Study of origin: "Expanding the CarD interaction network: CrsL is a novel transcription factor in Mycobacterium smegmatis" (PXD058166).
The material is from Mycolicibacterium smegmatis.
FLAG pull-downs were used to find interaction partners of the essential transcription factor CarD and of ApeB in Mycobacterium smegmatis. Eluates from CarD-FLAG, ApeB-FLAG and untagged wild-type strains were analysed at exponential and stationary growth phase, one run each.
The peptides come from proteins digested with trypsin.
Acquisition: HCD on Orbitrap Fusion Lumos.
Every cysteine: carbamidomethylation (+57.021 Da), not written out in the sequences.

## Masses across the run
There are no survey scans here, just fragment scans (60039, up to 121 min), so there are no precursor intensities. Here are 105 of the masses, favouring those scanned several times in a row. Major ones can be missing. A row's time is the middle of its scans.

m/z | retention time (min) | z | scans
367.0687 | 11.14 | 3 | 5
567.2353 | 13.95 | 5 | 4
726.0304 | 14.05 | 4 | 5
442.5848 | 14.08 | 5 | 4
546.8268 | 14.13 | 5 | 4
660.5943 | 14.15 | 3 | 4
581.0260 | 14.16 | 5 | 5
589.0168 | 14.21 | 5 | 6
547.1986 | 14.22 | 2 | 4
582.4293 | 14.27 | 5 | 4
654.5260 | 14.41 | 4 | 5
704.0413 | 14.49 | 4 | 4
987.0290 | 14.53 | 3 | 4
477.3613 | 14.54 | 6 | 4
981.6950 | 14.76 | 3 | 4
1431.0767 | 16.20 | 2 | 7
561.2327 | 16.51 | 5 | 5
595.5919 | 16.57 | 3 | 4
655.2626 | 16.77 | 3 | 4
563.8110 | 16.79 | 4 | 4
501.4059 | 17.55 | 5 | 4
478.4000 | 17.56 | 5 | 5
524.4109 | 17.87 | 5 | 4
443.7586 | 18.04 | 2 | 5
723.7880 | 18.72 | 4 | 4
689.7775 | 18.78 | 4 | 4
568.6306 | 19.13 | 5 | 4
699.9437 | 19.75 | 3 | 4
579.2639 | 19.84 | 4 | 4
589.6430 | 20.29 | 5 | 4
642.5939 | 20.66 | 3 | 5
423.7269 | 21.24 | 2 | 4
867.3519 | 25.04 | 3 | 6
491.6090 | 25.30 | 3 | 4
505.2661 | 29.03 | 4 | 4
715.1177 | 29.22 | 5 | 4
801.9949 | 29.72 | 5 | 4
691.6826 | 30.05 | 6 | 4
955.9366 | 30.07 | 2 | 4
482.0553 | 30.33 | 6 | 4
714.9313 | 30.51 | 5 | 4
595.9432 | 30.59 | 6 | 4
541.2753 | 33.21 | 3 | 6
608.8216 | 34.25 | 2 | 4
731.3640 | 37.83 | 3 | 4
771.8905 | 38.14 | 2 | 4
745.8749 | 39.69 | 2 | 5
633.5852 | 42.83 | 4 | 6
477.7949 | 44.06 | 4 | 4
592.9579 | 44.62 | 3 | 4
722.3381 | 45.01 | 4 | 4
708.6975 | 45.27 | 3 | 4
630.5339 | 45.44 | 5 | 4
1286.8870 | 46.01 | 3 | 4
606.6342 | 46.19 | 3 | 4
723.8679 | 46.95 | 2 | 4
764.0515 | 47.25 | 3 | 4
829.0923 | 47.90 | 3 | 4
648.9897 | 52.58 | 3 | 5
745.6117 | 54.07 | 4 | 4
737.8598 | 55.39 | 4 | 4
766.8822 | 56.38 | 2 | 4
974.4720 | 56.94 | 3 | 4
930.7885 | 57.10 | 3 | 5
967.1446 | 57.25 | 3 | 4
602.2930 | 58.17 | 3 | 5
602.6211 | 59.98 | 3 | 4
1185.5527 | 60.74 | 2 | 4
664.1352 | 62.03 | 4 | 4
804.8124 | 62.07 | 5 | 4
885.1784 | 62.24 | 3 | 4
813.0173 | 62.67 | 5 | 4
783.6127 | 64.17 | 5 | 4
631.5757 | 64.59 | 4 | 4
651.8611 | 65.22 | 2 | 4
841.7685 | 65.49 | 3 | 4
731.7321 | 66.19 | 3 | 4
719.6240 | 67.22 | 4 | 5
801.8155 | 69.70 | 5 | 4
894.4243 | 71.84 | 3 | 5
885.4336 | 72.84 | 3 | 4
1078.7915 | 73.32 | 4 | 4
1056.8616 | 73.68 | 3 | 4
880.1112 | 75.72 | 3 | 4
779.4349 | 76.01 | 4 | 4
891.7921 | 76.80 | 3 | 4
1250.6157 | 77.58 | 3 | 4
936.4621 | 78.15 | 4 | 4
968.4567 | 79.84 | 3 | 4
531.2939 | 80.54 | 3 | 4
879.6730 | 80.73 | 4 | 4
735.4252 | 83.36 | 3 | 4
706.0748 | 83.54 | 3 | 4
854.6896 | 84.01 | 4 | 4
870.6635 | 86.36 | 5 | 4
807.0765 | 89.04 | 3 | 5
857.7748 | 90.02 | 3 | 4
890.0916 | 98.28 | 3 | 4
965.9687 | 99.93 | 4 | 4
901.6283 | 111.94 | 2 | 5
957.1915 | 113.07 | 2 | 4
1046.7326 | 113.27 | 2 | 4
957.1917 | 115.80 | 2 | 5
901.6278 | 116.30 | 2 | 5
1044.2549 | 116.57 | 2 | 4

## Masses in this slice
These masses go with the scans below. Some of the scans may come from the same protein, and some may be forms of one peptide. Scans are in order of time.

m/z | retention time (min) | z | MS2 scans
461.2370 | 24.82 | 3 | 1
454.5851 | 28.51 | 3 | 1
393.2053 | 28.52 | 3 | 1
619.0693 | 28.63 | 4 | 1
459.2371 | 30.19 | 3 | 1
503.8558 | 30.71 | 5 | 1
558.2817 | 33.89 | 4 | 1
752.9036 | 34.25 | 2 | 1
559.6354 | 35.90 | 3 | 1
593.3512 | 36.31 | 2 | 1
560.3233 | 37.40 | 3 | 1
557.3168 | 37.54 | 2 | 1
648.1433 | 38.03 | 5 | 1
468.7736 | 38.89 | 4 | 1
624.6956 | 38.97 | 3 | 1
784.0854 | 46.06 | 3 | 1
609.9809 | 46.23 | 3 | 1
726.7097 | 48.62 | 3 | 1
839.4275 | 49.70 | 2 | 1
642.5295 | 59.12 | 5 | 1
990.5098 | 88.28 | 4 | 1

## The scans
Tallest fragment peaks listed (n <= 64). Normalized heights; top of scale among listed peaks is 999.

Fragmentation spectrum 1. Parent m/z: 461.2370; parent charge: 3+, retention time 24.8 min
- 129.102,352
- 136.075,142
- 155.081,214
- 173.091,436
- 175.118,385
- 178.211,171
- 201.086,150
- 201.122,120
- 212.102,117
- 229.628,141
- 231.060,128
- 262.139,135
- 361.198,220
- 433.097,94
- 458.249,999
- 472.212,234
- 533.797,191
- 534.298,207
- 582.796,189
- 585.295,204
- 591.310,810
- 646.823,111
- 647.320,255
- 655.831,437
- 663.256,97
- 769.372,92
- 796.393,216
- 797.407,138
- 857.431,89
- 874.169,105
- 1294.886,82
Fragment assignments: {"a2": 173.091, "y1": 175.118, "b2": 201.086, "int PN": 212.102, "y3 2+": 229.628, "y2": 361.198, "y3": 458.249, "b4": 472.212, "y8 2+": 533.797, "y8 2+ iso1": 534.298, "y9-NH3 2+": 582.796, "b5": 585.295, "y9 2+": 591.310, "y10-H2O 2+": 646.823, "y10-NH3 2+": 647.320, "y10 2+": 655.831, "b7": 796.393, "y6": 797.407}
Peptide call: AEDRLPNQPWR, secure, 99%
Source protein: FtsK domain-containing protein (MSMEI_0062, I7G2E5)

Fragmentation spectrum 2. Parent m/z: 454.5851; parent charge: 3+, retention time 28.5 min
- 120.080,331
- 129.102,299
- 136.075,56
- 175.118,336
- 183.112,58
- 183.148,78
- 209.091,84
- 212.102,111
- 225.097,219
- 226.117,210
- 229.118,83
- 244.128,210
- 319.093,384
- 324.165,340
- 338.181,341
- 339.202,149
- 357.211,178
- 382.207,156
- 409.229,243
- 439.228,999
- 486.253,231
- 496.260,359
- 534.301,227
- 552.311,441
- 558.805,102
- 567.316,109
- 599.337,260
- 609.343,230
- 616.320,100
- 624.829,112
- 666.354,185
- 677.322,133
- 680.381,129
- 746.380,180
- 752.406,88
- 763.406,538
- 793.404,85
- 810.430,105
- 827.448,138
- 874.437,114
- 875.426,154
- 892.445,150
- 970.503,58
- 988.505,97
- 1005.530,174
Fragment assignments: {"Y immonium": 136.075, "y1": 175.118, "int PN": 212.102, "b2": 229.118, "int DK": 244.128, "y2": 338.181, "b3-H2O": 339.202, "b3": 357.211, "y6 2+": 382.207, "y3": 439.228, "int DKLE": 486.253, "y4-H2O": 534.301, "y4": 552.311, "y9-NH3 2+": 558.805, "y9 2+": 567.316, "b5": 599.337, "y10-NH3 2+": 616.320, "y10 2+": 624.829, "y5": 666.354, "y6-NH3": 746.380, "y6": 763.406, "b7-NH3": 793.404, "b7": 810.430, "y7-H2O": 874.437, "y7-NH3": 875.426, "y7": 892.445, "y8-NH3": 988.505, "y8": 1005.530}
Peptide call: IDKLEPNLTYR, secure, 99%
Source protein: FtsK domain-containing protein (MSMEI_0062, I7G2E5)
Looks chimeric with: SHVPIFALSPHR, 3+, precursor 454.25. Ions: b2 225.097, b3 324.165, y3 409.229, y4 496.260, y5 609.343, y6 680.381, b7 752.406, y7 827.448

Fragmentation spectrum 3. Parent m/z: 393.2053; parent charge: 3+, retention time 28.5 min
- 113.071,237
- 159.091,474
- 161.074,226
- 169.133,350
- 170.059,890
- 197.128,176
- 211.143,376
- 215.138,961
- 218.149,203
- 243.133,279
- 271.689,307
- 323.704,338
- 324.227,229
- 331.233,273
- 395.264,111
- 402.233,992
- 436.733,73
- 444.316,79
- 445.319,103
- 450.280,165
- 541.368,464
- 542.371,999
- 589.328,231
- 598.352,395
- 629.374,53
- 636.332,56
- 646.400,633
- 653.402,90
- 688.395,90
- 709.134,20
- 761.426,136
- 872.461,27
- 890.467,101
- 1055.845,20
Fragment assignments: {"y5 2+": 323.704, "y7-H2O 2+": 436.733, "y3": 450.280, "y5-NH3": 629.374, "y5": 646.400, "y6": 761.426, "y7-H2O": 872.461, "y7": 890.467}
Peptide call: VGMEDPVKFR, probable, 90%
Source protein: FtsK domain-containing protein (MSMEI_0062, I7G2E5)

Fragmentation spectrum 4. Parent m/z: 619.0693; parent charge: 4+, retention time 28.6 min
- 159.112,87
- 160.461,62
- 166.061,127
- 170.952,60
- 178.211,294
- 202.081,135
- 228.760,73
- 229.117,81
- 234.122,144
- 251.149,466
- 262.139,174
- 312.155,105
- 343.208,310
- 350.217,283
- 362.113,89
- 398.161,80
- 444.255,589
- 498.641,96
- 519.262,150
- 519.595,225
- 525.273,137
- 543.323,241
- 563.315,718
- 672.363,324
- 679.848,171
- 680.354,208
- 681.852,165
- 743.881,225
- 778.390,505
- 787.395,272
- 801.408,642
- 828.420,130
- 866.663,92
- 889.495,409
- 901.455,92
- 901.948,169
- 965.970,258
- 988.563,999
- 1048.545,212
Fragment assignments: {"int SN": 202.081, "int VE": 229.117, "int HL": 251.149, "y3": 343.208, "int HLV": 350.217, "y4": 444.255, "y5": 543.323, "y6": 672.363, "b12 2+": 679.848, "b12 2+ iso1": 680.354, "b13 2+": 743.881, "b14-H2O 2+": 778.390, "b14 2+": 787.395, "y7": 801.408, "b15-NH3 2+": 828.420, "b16 2+": 901.455, "b17 2+": 965.970}
Peptide call: KVSNEWHHLVGAQSVEEVTPAR, probable, 90%
Source protein: FtsK domain-containing protein (MSMEI_0062, I7G2E5)

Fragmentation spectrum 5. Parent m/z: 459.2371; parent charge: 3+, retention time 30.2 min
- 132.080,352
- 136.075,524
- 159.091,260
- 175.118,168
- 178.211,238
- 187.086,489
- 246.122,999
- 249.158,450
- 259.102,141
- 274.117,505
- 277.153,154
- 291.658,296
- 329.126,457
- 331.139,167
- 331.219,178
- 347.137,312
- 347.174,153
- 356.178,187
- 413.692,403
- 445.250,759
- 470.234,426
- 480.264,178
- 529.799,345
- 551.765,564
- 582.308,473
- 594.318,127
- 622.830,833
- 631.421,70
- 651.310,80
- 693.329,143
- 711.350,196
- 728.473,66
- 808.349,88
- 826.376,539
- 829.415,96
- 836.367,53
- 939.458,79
Fragment assignments: {"y1": 175.118, "y2": 331.219, "y8 2+": 480.264, "y9 2+": 529.799, "y10 2+": 594.318, "y11 2+": 622.830, "y7-NH3": 829.415}
Peptide call: MGEVLTGELDRR, probable, 95%
Source protein: FtsK domain-containing protein (MSMEI_0062, I7G2E5)
Looks chimeric with: SWYLDEHGVNR, 3+, precursor 459.22. Ions: b2 274.117, y4 445.250, y5 582.308, y6 711.350, y7 826.376, y8 939.458

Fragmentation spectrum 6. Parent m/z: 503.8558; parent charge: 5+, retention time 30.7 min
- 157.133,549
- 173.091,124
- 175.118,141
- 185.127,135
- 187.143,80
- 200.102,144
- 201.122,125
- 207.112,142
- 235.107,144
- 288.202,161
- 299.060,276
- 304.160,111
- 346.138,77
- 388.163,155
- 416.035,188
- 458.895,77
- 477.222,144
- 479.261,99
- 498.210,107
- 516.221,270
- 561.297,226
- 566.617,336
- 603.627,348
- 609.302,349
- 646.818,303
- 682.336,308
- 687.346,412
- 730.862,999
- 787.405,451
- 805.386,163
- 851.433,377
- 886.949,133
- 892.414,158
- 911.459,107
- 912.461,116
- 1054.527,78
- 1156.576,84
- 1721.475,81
Fragment assignments: {"int AL-CO": 157.133, "y1": 175.118, "int AL": 185.127, "b2": 200.102, "int LS": 201.122, "y2": 304.160, "b4": 388.163, "b5-H2O": 498.210, "b5": 516.221, "y9 2+": 609.302, "y11 2+": 687.346, "y12 2+": 730.862, "y13 2+": 787.405, "y15 2+": 851.433, "y16 2+": 886.949}
Peptide call: QAGMQVGAAGALSGVAEYEKHRER, probable, 90%
Source protein: FtsK domain-containing protein (MSMEI_0062, I7G2E5)

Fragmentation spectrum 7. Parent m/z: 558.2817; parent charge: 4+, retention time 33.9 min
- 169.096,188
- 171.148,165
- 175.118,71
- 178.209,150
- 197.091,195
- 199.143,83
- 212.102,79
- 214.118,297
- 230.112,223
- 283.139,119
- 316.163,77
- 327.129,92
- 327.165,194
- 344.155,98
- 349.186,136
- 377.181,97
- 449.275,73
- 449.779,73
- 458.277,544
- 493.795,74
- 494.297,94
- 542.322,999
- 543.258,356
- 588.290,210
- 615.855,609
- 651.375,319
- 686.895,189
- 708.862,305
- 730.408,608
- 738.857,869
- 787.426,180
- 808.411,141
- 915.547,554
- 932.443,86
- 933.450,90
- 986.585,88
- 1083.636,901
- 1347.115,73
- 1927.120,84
Relative to scan 6, the neutral mass is about 285.14 Da lighter. The peaks in common include scan 6's y1. Shifted by that mass, divided by the ion's charge: that scan's y12 2+ to 588.290 (y10 2+ here), y15 2+ to 708.862 (y13 2+ here).
Fragment assignments: {"y1": 175.118, "y10 2+": 588.290, "y13 2+": 708.862, "y16 2+": 808.411}
Peptide call: QAGMQVGAAGALSGVAEYEKHR, uncertain, 60%
Source protein: FtsK domain-containing protein (MSMEI_0062, I7G2E5), if the peptide is right

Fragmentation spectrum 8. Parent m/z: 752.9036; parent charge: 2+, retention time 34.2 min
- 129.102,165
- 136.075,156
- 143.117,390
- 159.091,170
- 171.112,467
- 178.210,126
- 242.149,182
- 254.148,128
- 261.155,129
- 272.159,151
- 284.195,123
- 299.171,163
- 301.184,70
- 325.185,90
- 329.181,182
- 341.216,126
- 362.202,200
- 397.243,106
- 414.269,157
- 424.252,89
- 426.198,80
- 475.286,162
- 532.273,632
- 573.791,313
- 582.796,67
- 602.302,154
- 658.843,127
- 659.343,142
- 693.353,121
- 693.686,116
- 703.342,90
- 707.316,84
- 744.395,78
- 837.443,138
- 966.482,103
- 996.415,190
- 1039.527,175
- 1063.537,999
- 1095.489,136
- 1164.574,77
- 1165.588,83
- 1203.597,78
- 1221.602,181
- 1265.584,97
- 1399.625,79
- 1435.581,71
Fragment assignments: {"y1-H2O": 129.102, "Y immonium": 136.075, "a2": 143.117, "b2": 171.112, "int IGT-H2O": 254.148, "y2": 261.155, "int IGT": 272.159, "b3": 284.195, "int ITN": 329.181, "b4": 341.216, "y3": 362.202, "b5-H2O": 424.252, "int PEAQ": 426.198, "y4": 475.286, "y9 2+": 532.273, "y10-H2O 2+": 573.791, "y10 2+": 582.796, "y11-H2O 2+": 602.302, "y12-H2O 2+": 658.843, "y12-H2O 2+ iso1": 659.343, "prec-NH3 2+": 744.395, "y7": 837.443, "y8": 966.482, "y9": 1063.537, "y10": 1164.574, "y11-H2O": 1203.597, "y11": 1221.602}
Peptide call: AVIGTPEAQYITNK, secure, 99%
Source protein: FtsK domain-containing protein (MSMEI_0062, I7G2E5)

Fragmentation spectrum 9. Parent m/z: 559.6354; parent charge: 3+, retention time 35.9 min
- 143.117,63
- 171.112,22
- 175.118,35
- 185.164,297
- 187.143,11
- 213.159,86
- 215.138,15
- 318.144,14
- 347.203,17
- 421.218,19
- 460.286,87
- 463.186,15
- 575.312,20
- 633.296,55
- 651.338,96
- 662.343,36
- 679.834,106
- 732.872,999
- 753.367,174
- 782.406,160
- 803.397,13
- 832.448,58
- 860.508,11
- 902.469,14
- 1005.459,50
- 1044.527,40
Fragment assignments: {"int GL-CO": 143.117, "int GL": 171.112, "y1": 175.118, "a2": 185.164, "int LT-CO": 187.143, "b2": 213.159, "int LT": 215.138, "y3": 347.203, "int YTR": 421.218, "y4": 460.286, "y5": 575.312, "y12 2+": 651.338, "y6": 662.343, "y13 2+": 732.872, "y14 2+": 782.406, "y8": 832.448, "b8": 902.469, "y10": 1044.527}
Peptide call: LVYTRPDGLSDLTAR, secure, 99%
Source protein: FtsK domain-containing protein (MSMEI_0062, I7G2E5)

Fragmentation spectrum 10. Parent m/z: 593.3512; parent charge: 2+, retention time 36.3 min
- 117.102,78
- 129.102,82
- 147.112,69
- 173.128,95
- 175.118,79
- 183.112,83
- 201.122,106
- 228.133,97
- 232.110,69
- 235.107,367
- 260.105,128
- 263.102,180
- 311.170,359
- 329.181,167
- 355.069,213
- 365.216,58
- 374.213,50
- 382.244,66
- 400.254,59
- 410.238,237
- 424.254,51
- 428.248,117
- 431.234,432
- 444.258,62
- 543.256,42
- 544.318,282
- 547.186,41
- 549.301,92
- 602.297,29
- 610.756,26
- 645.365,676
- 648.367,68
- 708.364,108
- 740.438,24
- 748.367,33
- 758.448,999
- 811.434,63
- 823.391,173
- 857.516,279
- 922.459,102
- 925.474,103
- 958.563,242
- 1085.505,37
Fragment assignments: {"int VT-CO": 173.128, "y1": 175.118, "int VT-H2O": 183.112, "int VT": 201.122, "b3": 228.133, "b4-H2O": 311.170, "b4": 329.181, "y3": 374.213, "a5": 400.254, "b5-H2O": 410.238, "b5": 428.248, "y4": 431.234, "y5": 544.318, "y6": 645.365, "y7-H2O": 740.438, "y7": 758.448, "y8": 857.516, "y9": 958.563}
Peptide call: AGVTVITLGAQR, secure, 99%
Source protein: FtsK domain-containing protein (MSMEI_0062, I7G2E5)

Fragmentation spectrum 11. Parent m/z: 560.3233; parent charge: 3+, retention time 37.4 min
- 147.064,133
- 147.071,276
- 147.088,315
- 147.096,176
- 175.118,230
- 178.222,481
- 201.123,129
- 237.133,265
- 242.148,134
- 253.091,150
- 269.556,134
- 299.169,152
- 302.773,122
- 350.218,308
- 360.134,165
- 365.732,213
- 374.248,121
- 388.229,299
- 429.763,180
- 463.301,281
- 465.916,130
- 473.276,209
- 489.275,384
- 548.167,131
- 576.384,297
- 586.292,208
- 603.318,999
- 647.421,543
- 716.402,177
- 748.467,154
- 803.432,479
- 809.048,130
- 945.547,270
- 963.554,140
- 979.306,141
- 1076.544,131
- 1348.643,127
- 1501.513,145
Fragment assignments: {"y1": 175.118, "int SL": 201.123, "b2": 237.133, "b3": 350.218, "b7-H2O 2+": 365.732, "y4": 388.229, "b8-H2O 2+": 429.763, "b4": 463.301, "b9-H2O 2+": 473.276, "y5": 489.275, "b5": 576.384, "y6-NH3": 586.292, "y6": 603.318, "b6": 647.421, "y7": 716.402, "b7": 748.467, "y8": 803.432, "b9-H2O": 945.547, "b9": 963.554}
Peptide call: VHLLLATQSLNTGGVR, secure, 99%
Source protein: FtsK domain-containing protein (MSMEI_0062, I7G2E5)

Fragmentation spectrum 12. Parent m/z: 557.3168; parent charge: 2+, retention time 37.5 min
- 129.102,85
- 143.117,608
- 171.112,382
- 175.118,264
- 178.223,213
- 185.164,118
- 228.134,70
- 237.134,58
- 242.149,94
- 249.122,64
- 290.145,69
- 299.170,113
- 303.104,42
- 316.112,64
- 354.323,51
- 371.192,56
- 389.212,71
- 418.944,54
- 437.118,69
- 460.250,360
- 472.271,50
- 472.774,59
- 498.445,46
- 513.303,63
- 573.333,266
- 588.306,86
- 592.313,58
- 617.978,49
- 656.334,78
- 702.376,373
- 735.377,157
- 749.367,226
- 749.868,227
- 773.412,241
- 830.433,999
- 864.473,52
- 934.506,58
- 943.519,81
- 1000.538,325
Fragment assignments: {"a2": 143.117, "b2": 171.112, "y1": 175.118, "int GIG": 228.134, "y2": 290.145, "int GIGA": 299.170, "int IGAE": 371.192, "y3": 389.212, "y4": 460.250, "y5": 573.333, "y6": 702.376, "y7": 773.412, "y8": 830.433, "y9": 943.519, "y10": 1000.538}
Peptide call: IGIGAEIAVDR, secure, 99%
Source protein: FtsK domain-containing protein (MSMEI_0062, I7G2E5)
Looks chimeric with: AVADEFTAKFGEQVR, 3+, precursor 556.62. Ions: b3 242.149, y5 588.306, y6 735.377, y8 934.506

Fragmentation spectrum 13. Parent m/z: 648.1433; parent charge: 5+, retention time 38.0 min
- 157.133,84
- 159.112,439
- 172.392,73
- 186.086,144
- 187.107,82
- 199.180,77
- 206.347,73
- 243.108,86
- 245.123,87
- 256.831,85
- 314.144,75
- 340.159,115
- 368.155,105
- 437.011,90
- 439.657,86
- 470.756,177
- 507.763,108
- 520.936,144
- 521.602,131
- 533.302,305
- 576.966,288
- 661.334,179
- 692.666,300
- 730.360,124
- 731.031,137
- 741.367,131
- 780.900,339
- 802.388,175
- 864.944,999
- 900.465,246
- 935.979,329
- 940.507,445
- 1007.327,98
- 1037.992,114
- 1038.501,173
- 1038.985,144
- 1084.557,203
Fragment assignments: {"int VS-CO": 159.112, "int GQ": 186.086, "int VS": 187.107, "a2": 199.180, "int GGQ": 243.108, "int AGGQ": 314.144, "b9 2+": 470.756, "y13 3+": 520.936, "y4": 533.302, "y15 3+": 576.966, "y13 2+": 780.900, "y15 2+": 864.944, "y16 2+": 900.465, "y17 2+": 935.979, "b9": 940.507, "y9": 1084.557}
Peptide call: LLKPNTSGELAGGQAAPAPHLEPVSHMWVTK, uncertain, 60%
Source protein: FtsK domain-containing protein (MSMEI_0062, I7G2E5), if the peptide is right

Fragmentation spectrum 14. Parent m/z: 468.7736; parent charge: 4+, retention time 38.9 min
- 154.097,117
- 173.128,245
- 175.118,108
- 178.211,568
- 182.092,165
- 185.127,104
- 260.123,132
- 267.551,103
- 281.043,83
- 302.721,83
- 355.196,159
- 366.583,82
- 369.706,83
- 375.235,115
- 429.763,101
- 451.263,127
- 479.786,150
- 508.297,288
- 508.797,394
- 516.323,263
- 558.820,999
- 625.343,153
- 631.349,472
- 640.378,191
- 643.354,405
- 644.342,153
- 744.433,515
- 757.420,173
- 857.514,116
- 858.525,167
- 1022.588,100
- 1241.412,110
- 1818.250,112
Fragment assignments: {"y1": 175.118, "int LA": 185.127, "int TGT": 260.123, "y8 2+": 479.786, "y9 2+": 508.297, "y4": 516.323, "y10 2+": 558.820, "b6-H2O": 625.343, "y5": 631.349, "b6": 643.354, "y6": 744.433, "y7": 857.514}
Peptide call: KLAGWSITGTIIDKNVR, secure, 99%
Source protein: FtsK domain-containing protein (MSMEI_0062, I7G2E5)

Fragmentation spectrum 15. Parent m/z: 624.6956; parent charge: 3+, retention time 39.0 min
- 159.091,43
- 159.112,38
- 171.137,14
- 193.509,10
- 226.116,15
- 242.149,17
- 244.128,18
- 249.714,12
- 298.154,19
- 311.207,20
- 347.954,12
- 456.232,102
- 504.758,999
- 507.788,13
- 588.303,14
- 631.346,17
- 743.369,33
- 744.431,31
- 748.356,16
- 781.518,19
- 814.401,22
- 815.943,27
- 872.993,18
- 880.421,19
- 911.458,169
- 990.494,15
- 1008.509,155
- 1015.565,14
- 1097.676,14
Fragment assignments: {"W immonium": 159.091, "y5": 631.346, "y6": 744.431, "y15 2+": 815.943, "b10": 1015.565}
Peptide call: KLAGWSITGTIIDKNVR, probable, 90%
Source protein: FtsK domain-containing protein (MSMEI_0062, I7G2E5)
Looks chimeric with: AGLPPATYFAGGK, 2+, precursor 625.33. Ions: b3 242.149, y7 743.369, y9 911.458, y10 1008.509

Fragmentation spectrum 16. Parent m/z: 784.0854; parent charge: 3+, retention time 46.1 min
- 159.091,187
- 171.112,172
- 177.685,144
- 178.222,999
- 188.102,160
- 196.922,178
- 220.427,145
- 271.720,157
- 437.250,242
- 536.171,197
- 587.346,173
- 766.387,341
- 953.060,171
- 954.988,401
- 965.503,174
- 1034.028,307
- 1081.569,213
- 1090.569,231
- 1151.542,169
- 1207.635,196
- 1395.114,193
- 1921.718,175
Relative to scan 8, the neutral mass is about 845.44 Da heavier. Recurring here: that scan's b2. Shifted by that mass, divided by the ion's charge: scan 8's y3 to 1207.635 (y11 here), y9 2+ to 954.988 (y17 2+ here).
Fragment assignments: {"b2": 171.112, "y17 2+": 954.988, "y19 2+": 1034.028, "y20-H2O 2+": 1081.569, "y20 2+": 1090.569, "y11": 1207.635}
Peptide call: AVIGTPEAQYITNKESGVGFLR, uncertain, 60%
Source protein: FtsK domain-containing protein (MSMEI_0062, I7G2E5), if the peptide is right

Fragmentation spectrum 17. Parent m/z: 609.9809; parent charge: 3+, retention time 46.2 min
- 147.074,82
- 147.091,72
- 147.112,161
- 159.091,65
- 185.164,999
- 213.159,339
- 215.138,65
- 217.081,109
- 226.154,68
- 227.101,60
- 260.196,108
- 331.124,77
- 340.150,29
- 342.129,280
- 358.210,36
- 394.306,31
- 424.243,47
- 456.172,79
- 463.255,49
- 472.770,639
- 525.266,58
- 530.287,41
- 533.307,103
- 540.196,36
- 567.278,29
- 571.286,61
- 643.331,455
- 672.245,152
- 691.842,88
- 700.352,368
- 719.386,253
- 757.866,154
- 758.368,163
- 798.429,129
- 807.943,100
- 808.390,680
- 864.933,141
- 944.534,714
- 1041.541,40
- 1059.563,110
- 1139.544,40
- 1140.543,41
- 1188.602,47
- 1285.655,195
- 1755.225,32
Fragment assignments: {"y1": 147.112, "W immonium": 159.091, "a2": 185.164, "b2": 213.159, "int LT": 215.138, "int TD": 217.081, "int PK": 226.154, "int PE": 227.101, "y2": 260.196, "int TDN": 331.124, "int PED": 342.129, "y6 2+": 424.243, "int DNPE": 456.172, "y7 2+": 472.770, "b5-H2O": 525.266, "y8 2+": 530.287, "y4": 533.307, "int PEDPK": 567.278, "y10 2+": 643.331, "y11 2+": 700.352, "y5": 719.386, "y12 2+": 757.866, "y12 2+ iso1": 758.368, "int PKWSWL": 798.429, "y13 2+": 808.390, "y14 2+": 864.933, "y7": 944.534, "y8-H2O": 1041.541, "y8": 1059.563, "y9": 1188.602, "y10": 1285.655}
Peptide call: VLTDNPEDPKWSWLK, secure, 99%
Source protein: FtsK domain-containing protein (MSMEI_0062, I7G2E5)

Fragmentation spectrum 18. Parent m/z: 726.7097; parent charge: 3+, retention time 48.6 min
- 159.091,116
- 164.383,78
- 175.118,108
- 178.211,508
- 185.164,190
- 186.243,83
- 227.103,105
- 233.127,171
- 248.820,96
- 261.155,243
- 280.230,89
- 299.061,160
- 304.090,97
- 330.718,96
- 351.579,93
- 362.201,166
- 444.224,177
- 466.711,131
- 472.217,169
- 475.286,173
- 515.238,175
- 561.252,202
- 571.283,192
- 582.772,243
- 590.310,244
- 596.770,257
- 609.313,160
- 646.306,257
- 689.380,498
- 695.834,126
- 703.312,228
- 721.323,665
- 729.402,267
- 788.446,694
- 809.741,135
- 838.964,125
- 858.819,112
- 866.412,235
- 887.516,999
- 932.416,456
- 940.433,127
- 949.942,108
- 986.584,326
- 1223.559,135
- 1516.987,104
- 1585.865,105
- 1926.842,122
Fragment assignments: {"y3": 261.155, "y4": 362.201, "b11 2+": 466.711, "int PGGPY": 472.217, "y5": 475.286, "b12 2+": 515.238, "int PGGPYV": 571.283, "y6": 590.310, "b13 2+": 596.770, "b14 2+": 646.306, "y7": 689.380, "b15 2+": 695.834, "b8-H2O": 703.312, "b8": 721.323, "y15 2+": 729.402, "y8": 788.446, "y9": 887.516, "b11": 932.416, "y10": 986.584}
Peptide call: GPHTADAAPGGPYVVVVDLTGGK, secure, 99%
Source protein: FtsK domain-containing protein (MSMEI_0062, I7G2E5)

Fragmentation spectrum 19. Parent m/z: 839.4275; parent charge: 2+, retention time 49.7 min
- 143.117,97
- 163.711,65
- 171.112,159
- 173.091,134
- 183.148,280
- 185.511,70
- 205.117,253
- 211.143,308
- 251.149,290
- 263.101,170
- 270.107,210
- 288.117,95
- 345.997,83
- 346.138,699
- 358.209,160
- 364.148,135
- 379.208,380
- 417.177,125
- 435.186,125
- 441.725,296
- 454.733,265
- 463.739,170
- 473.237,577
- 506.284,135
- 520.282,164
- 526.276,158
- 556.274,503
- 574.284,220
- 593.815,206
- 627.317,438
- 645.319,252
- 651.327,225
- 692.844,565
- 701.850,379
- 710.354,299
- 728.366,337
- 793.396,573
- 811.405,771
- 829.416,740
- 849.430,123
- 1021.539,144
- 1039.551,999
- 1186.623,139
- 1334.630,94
Fragment assignments: {"int AV-CO": 143.117, "int AV": 171.112, "int TA": 173.091, "int PI-CO": 183.148, "y2": 205.117, "int PI": 211.143, "b2": 251.149, "int FD": 263.101, "int DTA-H2O": 270.107, "int DTA": 288.117, "int FDT-H2O": 346.138, "int PIF": 358.209, "int FDT": 364.148, "b3": 379.208, "int FDTA": 435.186, "b8-H2O 2+": 454.733, "b8 2+": 463.739, "int PIFD": 473.237, "b9 2+": 520.282, "b4": 526.276, "int PIFDT": 574.284, "b10 2+": 593.815, "b5": 627.317, "int PIFDTA": 645.319, "b11 2+": 651.327, "b12-H2O 2+": 692.844, "b12 2+": 701.850, "b6-H2O": 710.354, "b6": 728.366, "b7-H2O": 811.405, "b7": 829.416, "y8": 849.430, "b9-H2O": 1021.539, "b9": 1039.551, "b10": 1186.623}
Peptide call: IHQFTTTPIFDTAVS, secure, 99%
Source protein: FtsK domain-containing protein (MSMEI_0062, I7G2E5)

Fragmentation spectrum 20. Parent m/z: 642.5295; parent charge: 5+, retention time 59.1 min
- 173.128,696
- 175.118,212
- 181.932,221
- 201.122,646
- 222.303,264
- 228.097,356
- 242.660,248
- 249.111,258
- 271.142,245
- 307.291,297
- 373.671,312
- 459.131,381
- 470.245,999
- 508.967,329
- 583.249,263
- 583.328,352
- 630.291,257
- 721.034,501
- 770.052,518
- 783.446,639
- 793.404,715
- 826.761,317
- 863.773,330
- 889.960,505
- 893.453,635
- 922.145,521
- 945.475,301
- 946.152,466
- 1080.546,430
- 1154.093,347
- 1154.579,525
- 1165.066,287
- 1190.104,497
Fragment assignments: {"a2": 173.128, "y1": 175.118, "b2": 201.122, "y4": 470.245, "y5": 583.328, "y7": 783.446, "y21 3+": 793.404, "y16 2+": 889.960, "y26 3+": 945.475, "y19 2+": 1080.546, "y20 2+": 1154.093}
Peptide call: VTSSASAQVAFFAYHAPHPDDLLSIIGTHR, probable, 90%
Source protein: FtsK domain-containing protein (MSMEI_0062, I7G2E5)

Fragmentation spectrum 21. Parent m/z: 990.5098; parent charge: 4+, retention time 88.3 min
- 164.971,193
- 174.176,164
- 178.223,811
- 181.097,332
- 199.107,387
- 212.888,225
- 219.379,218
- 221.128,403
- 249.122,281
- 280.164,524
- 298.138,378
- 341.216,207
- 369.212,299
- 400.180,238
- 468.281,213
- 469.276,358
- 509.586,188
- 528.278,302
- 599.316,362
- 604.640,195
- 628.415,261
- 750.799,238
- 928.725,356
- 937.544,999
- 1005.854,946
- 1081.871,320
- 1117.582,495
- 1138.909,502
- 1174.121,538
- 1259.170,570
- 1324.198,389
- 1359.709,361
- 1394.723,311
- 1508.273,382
Fragment assignments: {"int PT-H2O": 181.097, "int PT": 199.107, "a2": 221.128, "b2": 249.122, "int PEA": 298.138, "int LVQ": 341.216, "int PTVA": 369.212, "int PTVAV": 468.281, "y8 2+": 469.276, "b5-H2O": 528.278, "b6-H2O": 599.316, "y5": 628.415, "y8": 937.544, "y30 3+": 1081.871, "y19 2+": 1117.582, "y20 2+": 1174.121, "y22 2+": 1259.170, "y25 2+": 1394.723}
Peptide call: TFPTVAVGGDPEAAEGLLTSMICHLAVFHPPDLVQIR, uncertain, 60%
Source protein: FtsK domain-containing protein (MSMEI_0062, I7G2E5), if the peptide is right

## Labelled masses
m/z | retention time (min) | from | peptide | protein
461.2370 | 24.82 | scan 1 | AEDRLPNQPWR | FtsK domain-containing protein (I7G2E5)
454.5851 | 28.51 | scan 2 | IDKLEPNLTYR | FtsK domain-containing protein (I7G2E5)
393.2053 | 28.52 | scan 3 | VGMEDPVKFR | FtsK domain-containing protein (I7G2E5)
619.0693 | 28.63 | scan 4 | KVSNEWHHLVGAQSVEEVTPAR | FtsK domain-containing protein (I7G2E5)
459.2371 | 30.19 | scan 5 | MGEVLTGELDRR | FtsK domain-containing protein (I7G2E5)
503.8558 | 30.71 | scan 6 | QAGMQVGAAGALSGVAEYEKHRER | FtsK domain-containing protein (I7G2E5)
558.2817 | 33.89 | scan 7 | QAGMQVGAAGALSGVAEYEKHR (uncertain) | FtsK domain-containing protein (I7G2E5), if the peptide is right
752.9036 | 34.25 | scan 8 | AVIGTPEAQYITNK | FtsK domain-containing protein (I7G2E5)
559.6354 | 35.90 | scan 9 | LVYTRPDGLSDLTAR | FtsK domain-containing protein (I7G2E5)
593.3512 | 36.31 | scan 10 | AGVTVITLGAQR | FtsK domain-containing protein (I7G2E5)
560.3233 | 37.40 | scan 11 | VHLLLATQSLNTGGVR | FtsK domain-containing protein (I7G2E5)
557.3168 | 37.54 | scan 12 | IGIGAEIAVDR | FtsK domain-containing protein (I7G2E5)
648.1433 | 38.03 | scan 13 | LLKPNTSGELAGGQAAPAPHLEPVSHMWVTK (uncertain) | FtsK domain-containing protein (I7G2E5), if the peptide is right
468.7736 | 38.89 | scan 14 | KLAGWSITGTIIDKNVR | FtsK domain-containing protein (I7G2E5)
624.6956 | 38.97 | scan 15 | KLAGWSITGTIIDKNVR | FtsK domain-containing protein (I7G2E5)
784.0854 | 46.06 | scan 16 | AVIGTPEAQYITNKESGVGFLR (uncertain) | FtsK domain-containing protein (I7G2E5), if the peptide is right
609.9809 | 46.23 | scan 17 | VLTDNPEDPKWSWLK | FtsK domain-containing protein (I7G2E5)
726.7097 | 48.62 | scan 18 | GPHTADAAPGGPYVVVVDLTGGK | FtsK domain-containing protein (I7G2E5)
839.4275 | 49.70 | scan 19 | IHQFTTTPIFDTAVS | FtsK domain-containing protein (I7G2E5)
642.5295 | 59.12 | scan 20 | VTSSASAQVAFFAYHAPHPDDLLSIIGTHR | FtsK domain-containing protein (I7G2E5)
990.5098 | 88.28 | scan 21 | TFPTVAVGGDPEAAEGLLTSMICHLAVFHPPDLVQIR (uncertain) | FtsK domain-containing protein (I7G2E5), if the peptide is right

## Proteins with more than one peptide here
- Scans 1, 2, 3, 4, 5, 6, 8, 9, 10, 11, 12, 14, 15, 17, 18, 19 and 20: 16 peptides of FtsK domain-containing protein (MSMEI_0062, I7G2E5). These scans cover residues 115-144, 160-170, 257-271, 290-327, 336-347, 361-371, 391-407, 411-432, 543-554, 560-583, 626-652, 665-678, 687-696 and 728-742 of its 742 residues. Scans 7, 13, 16 and 21 may belong here too.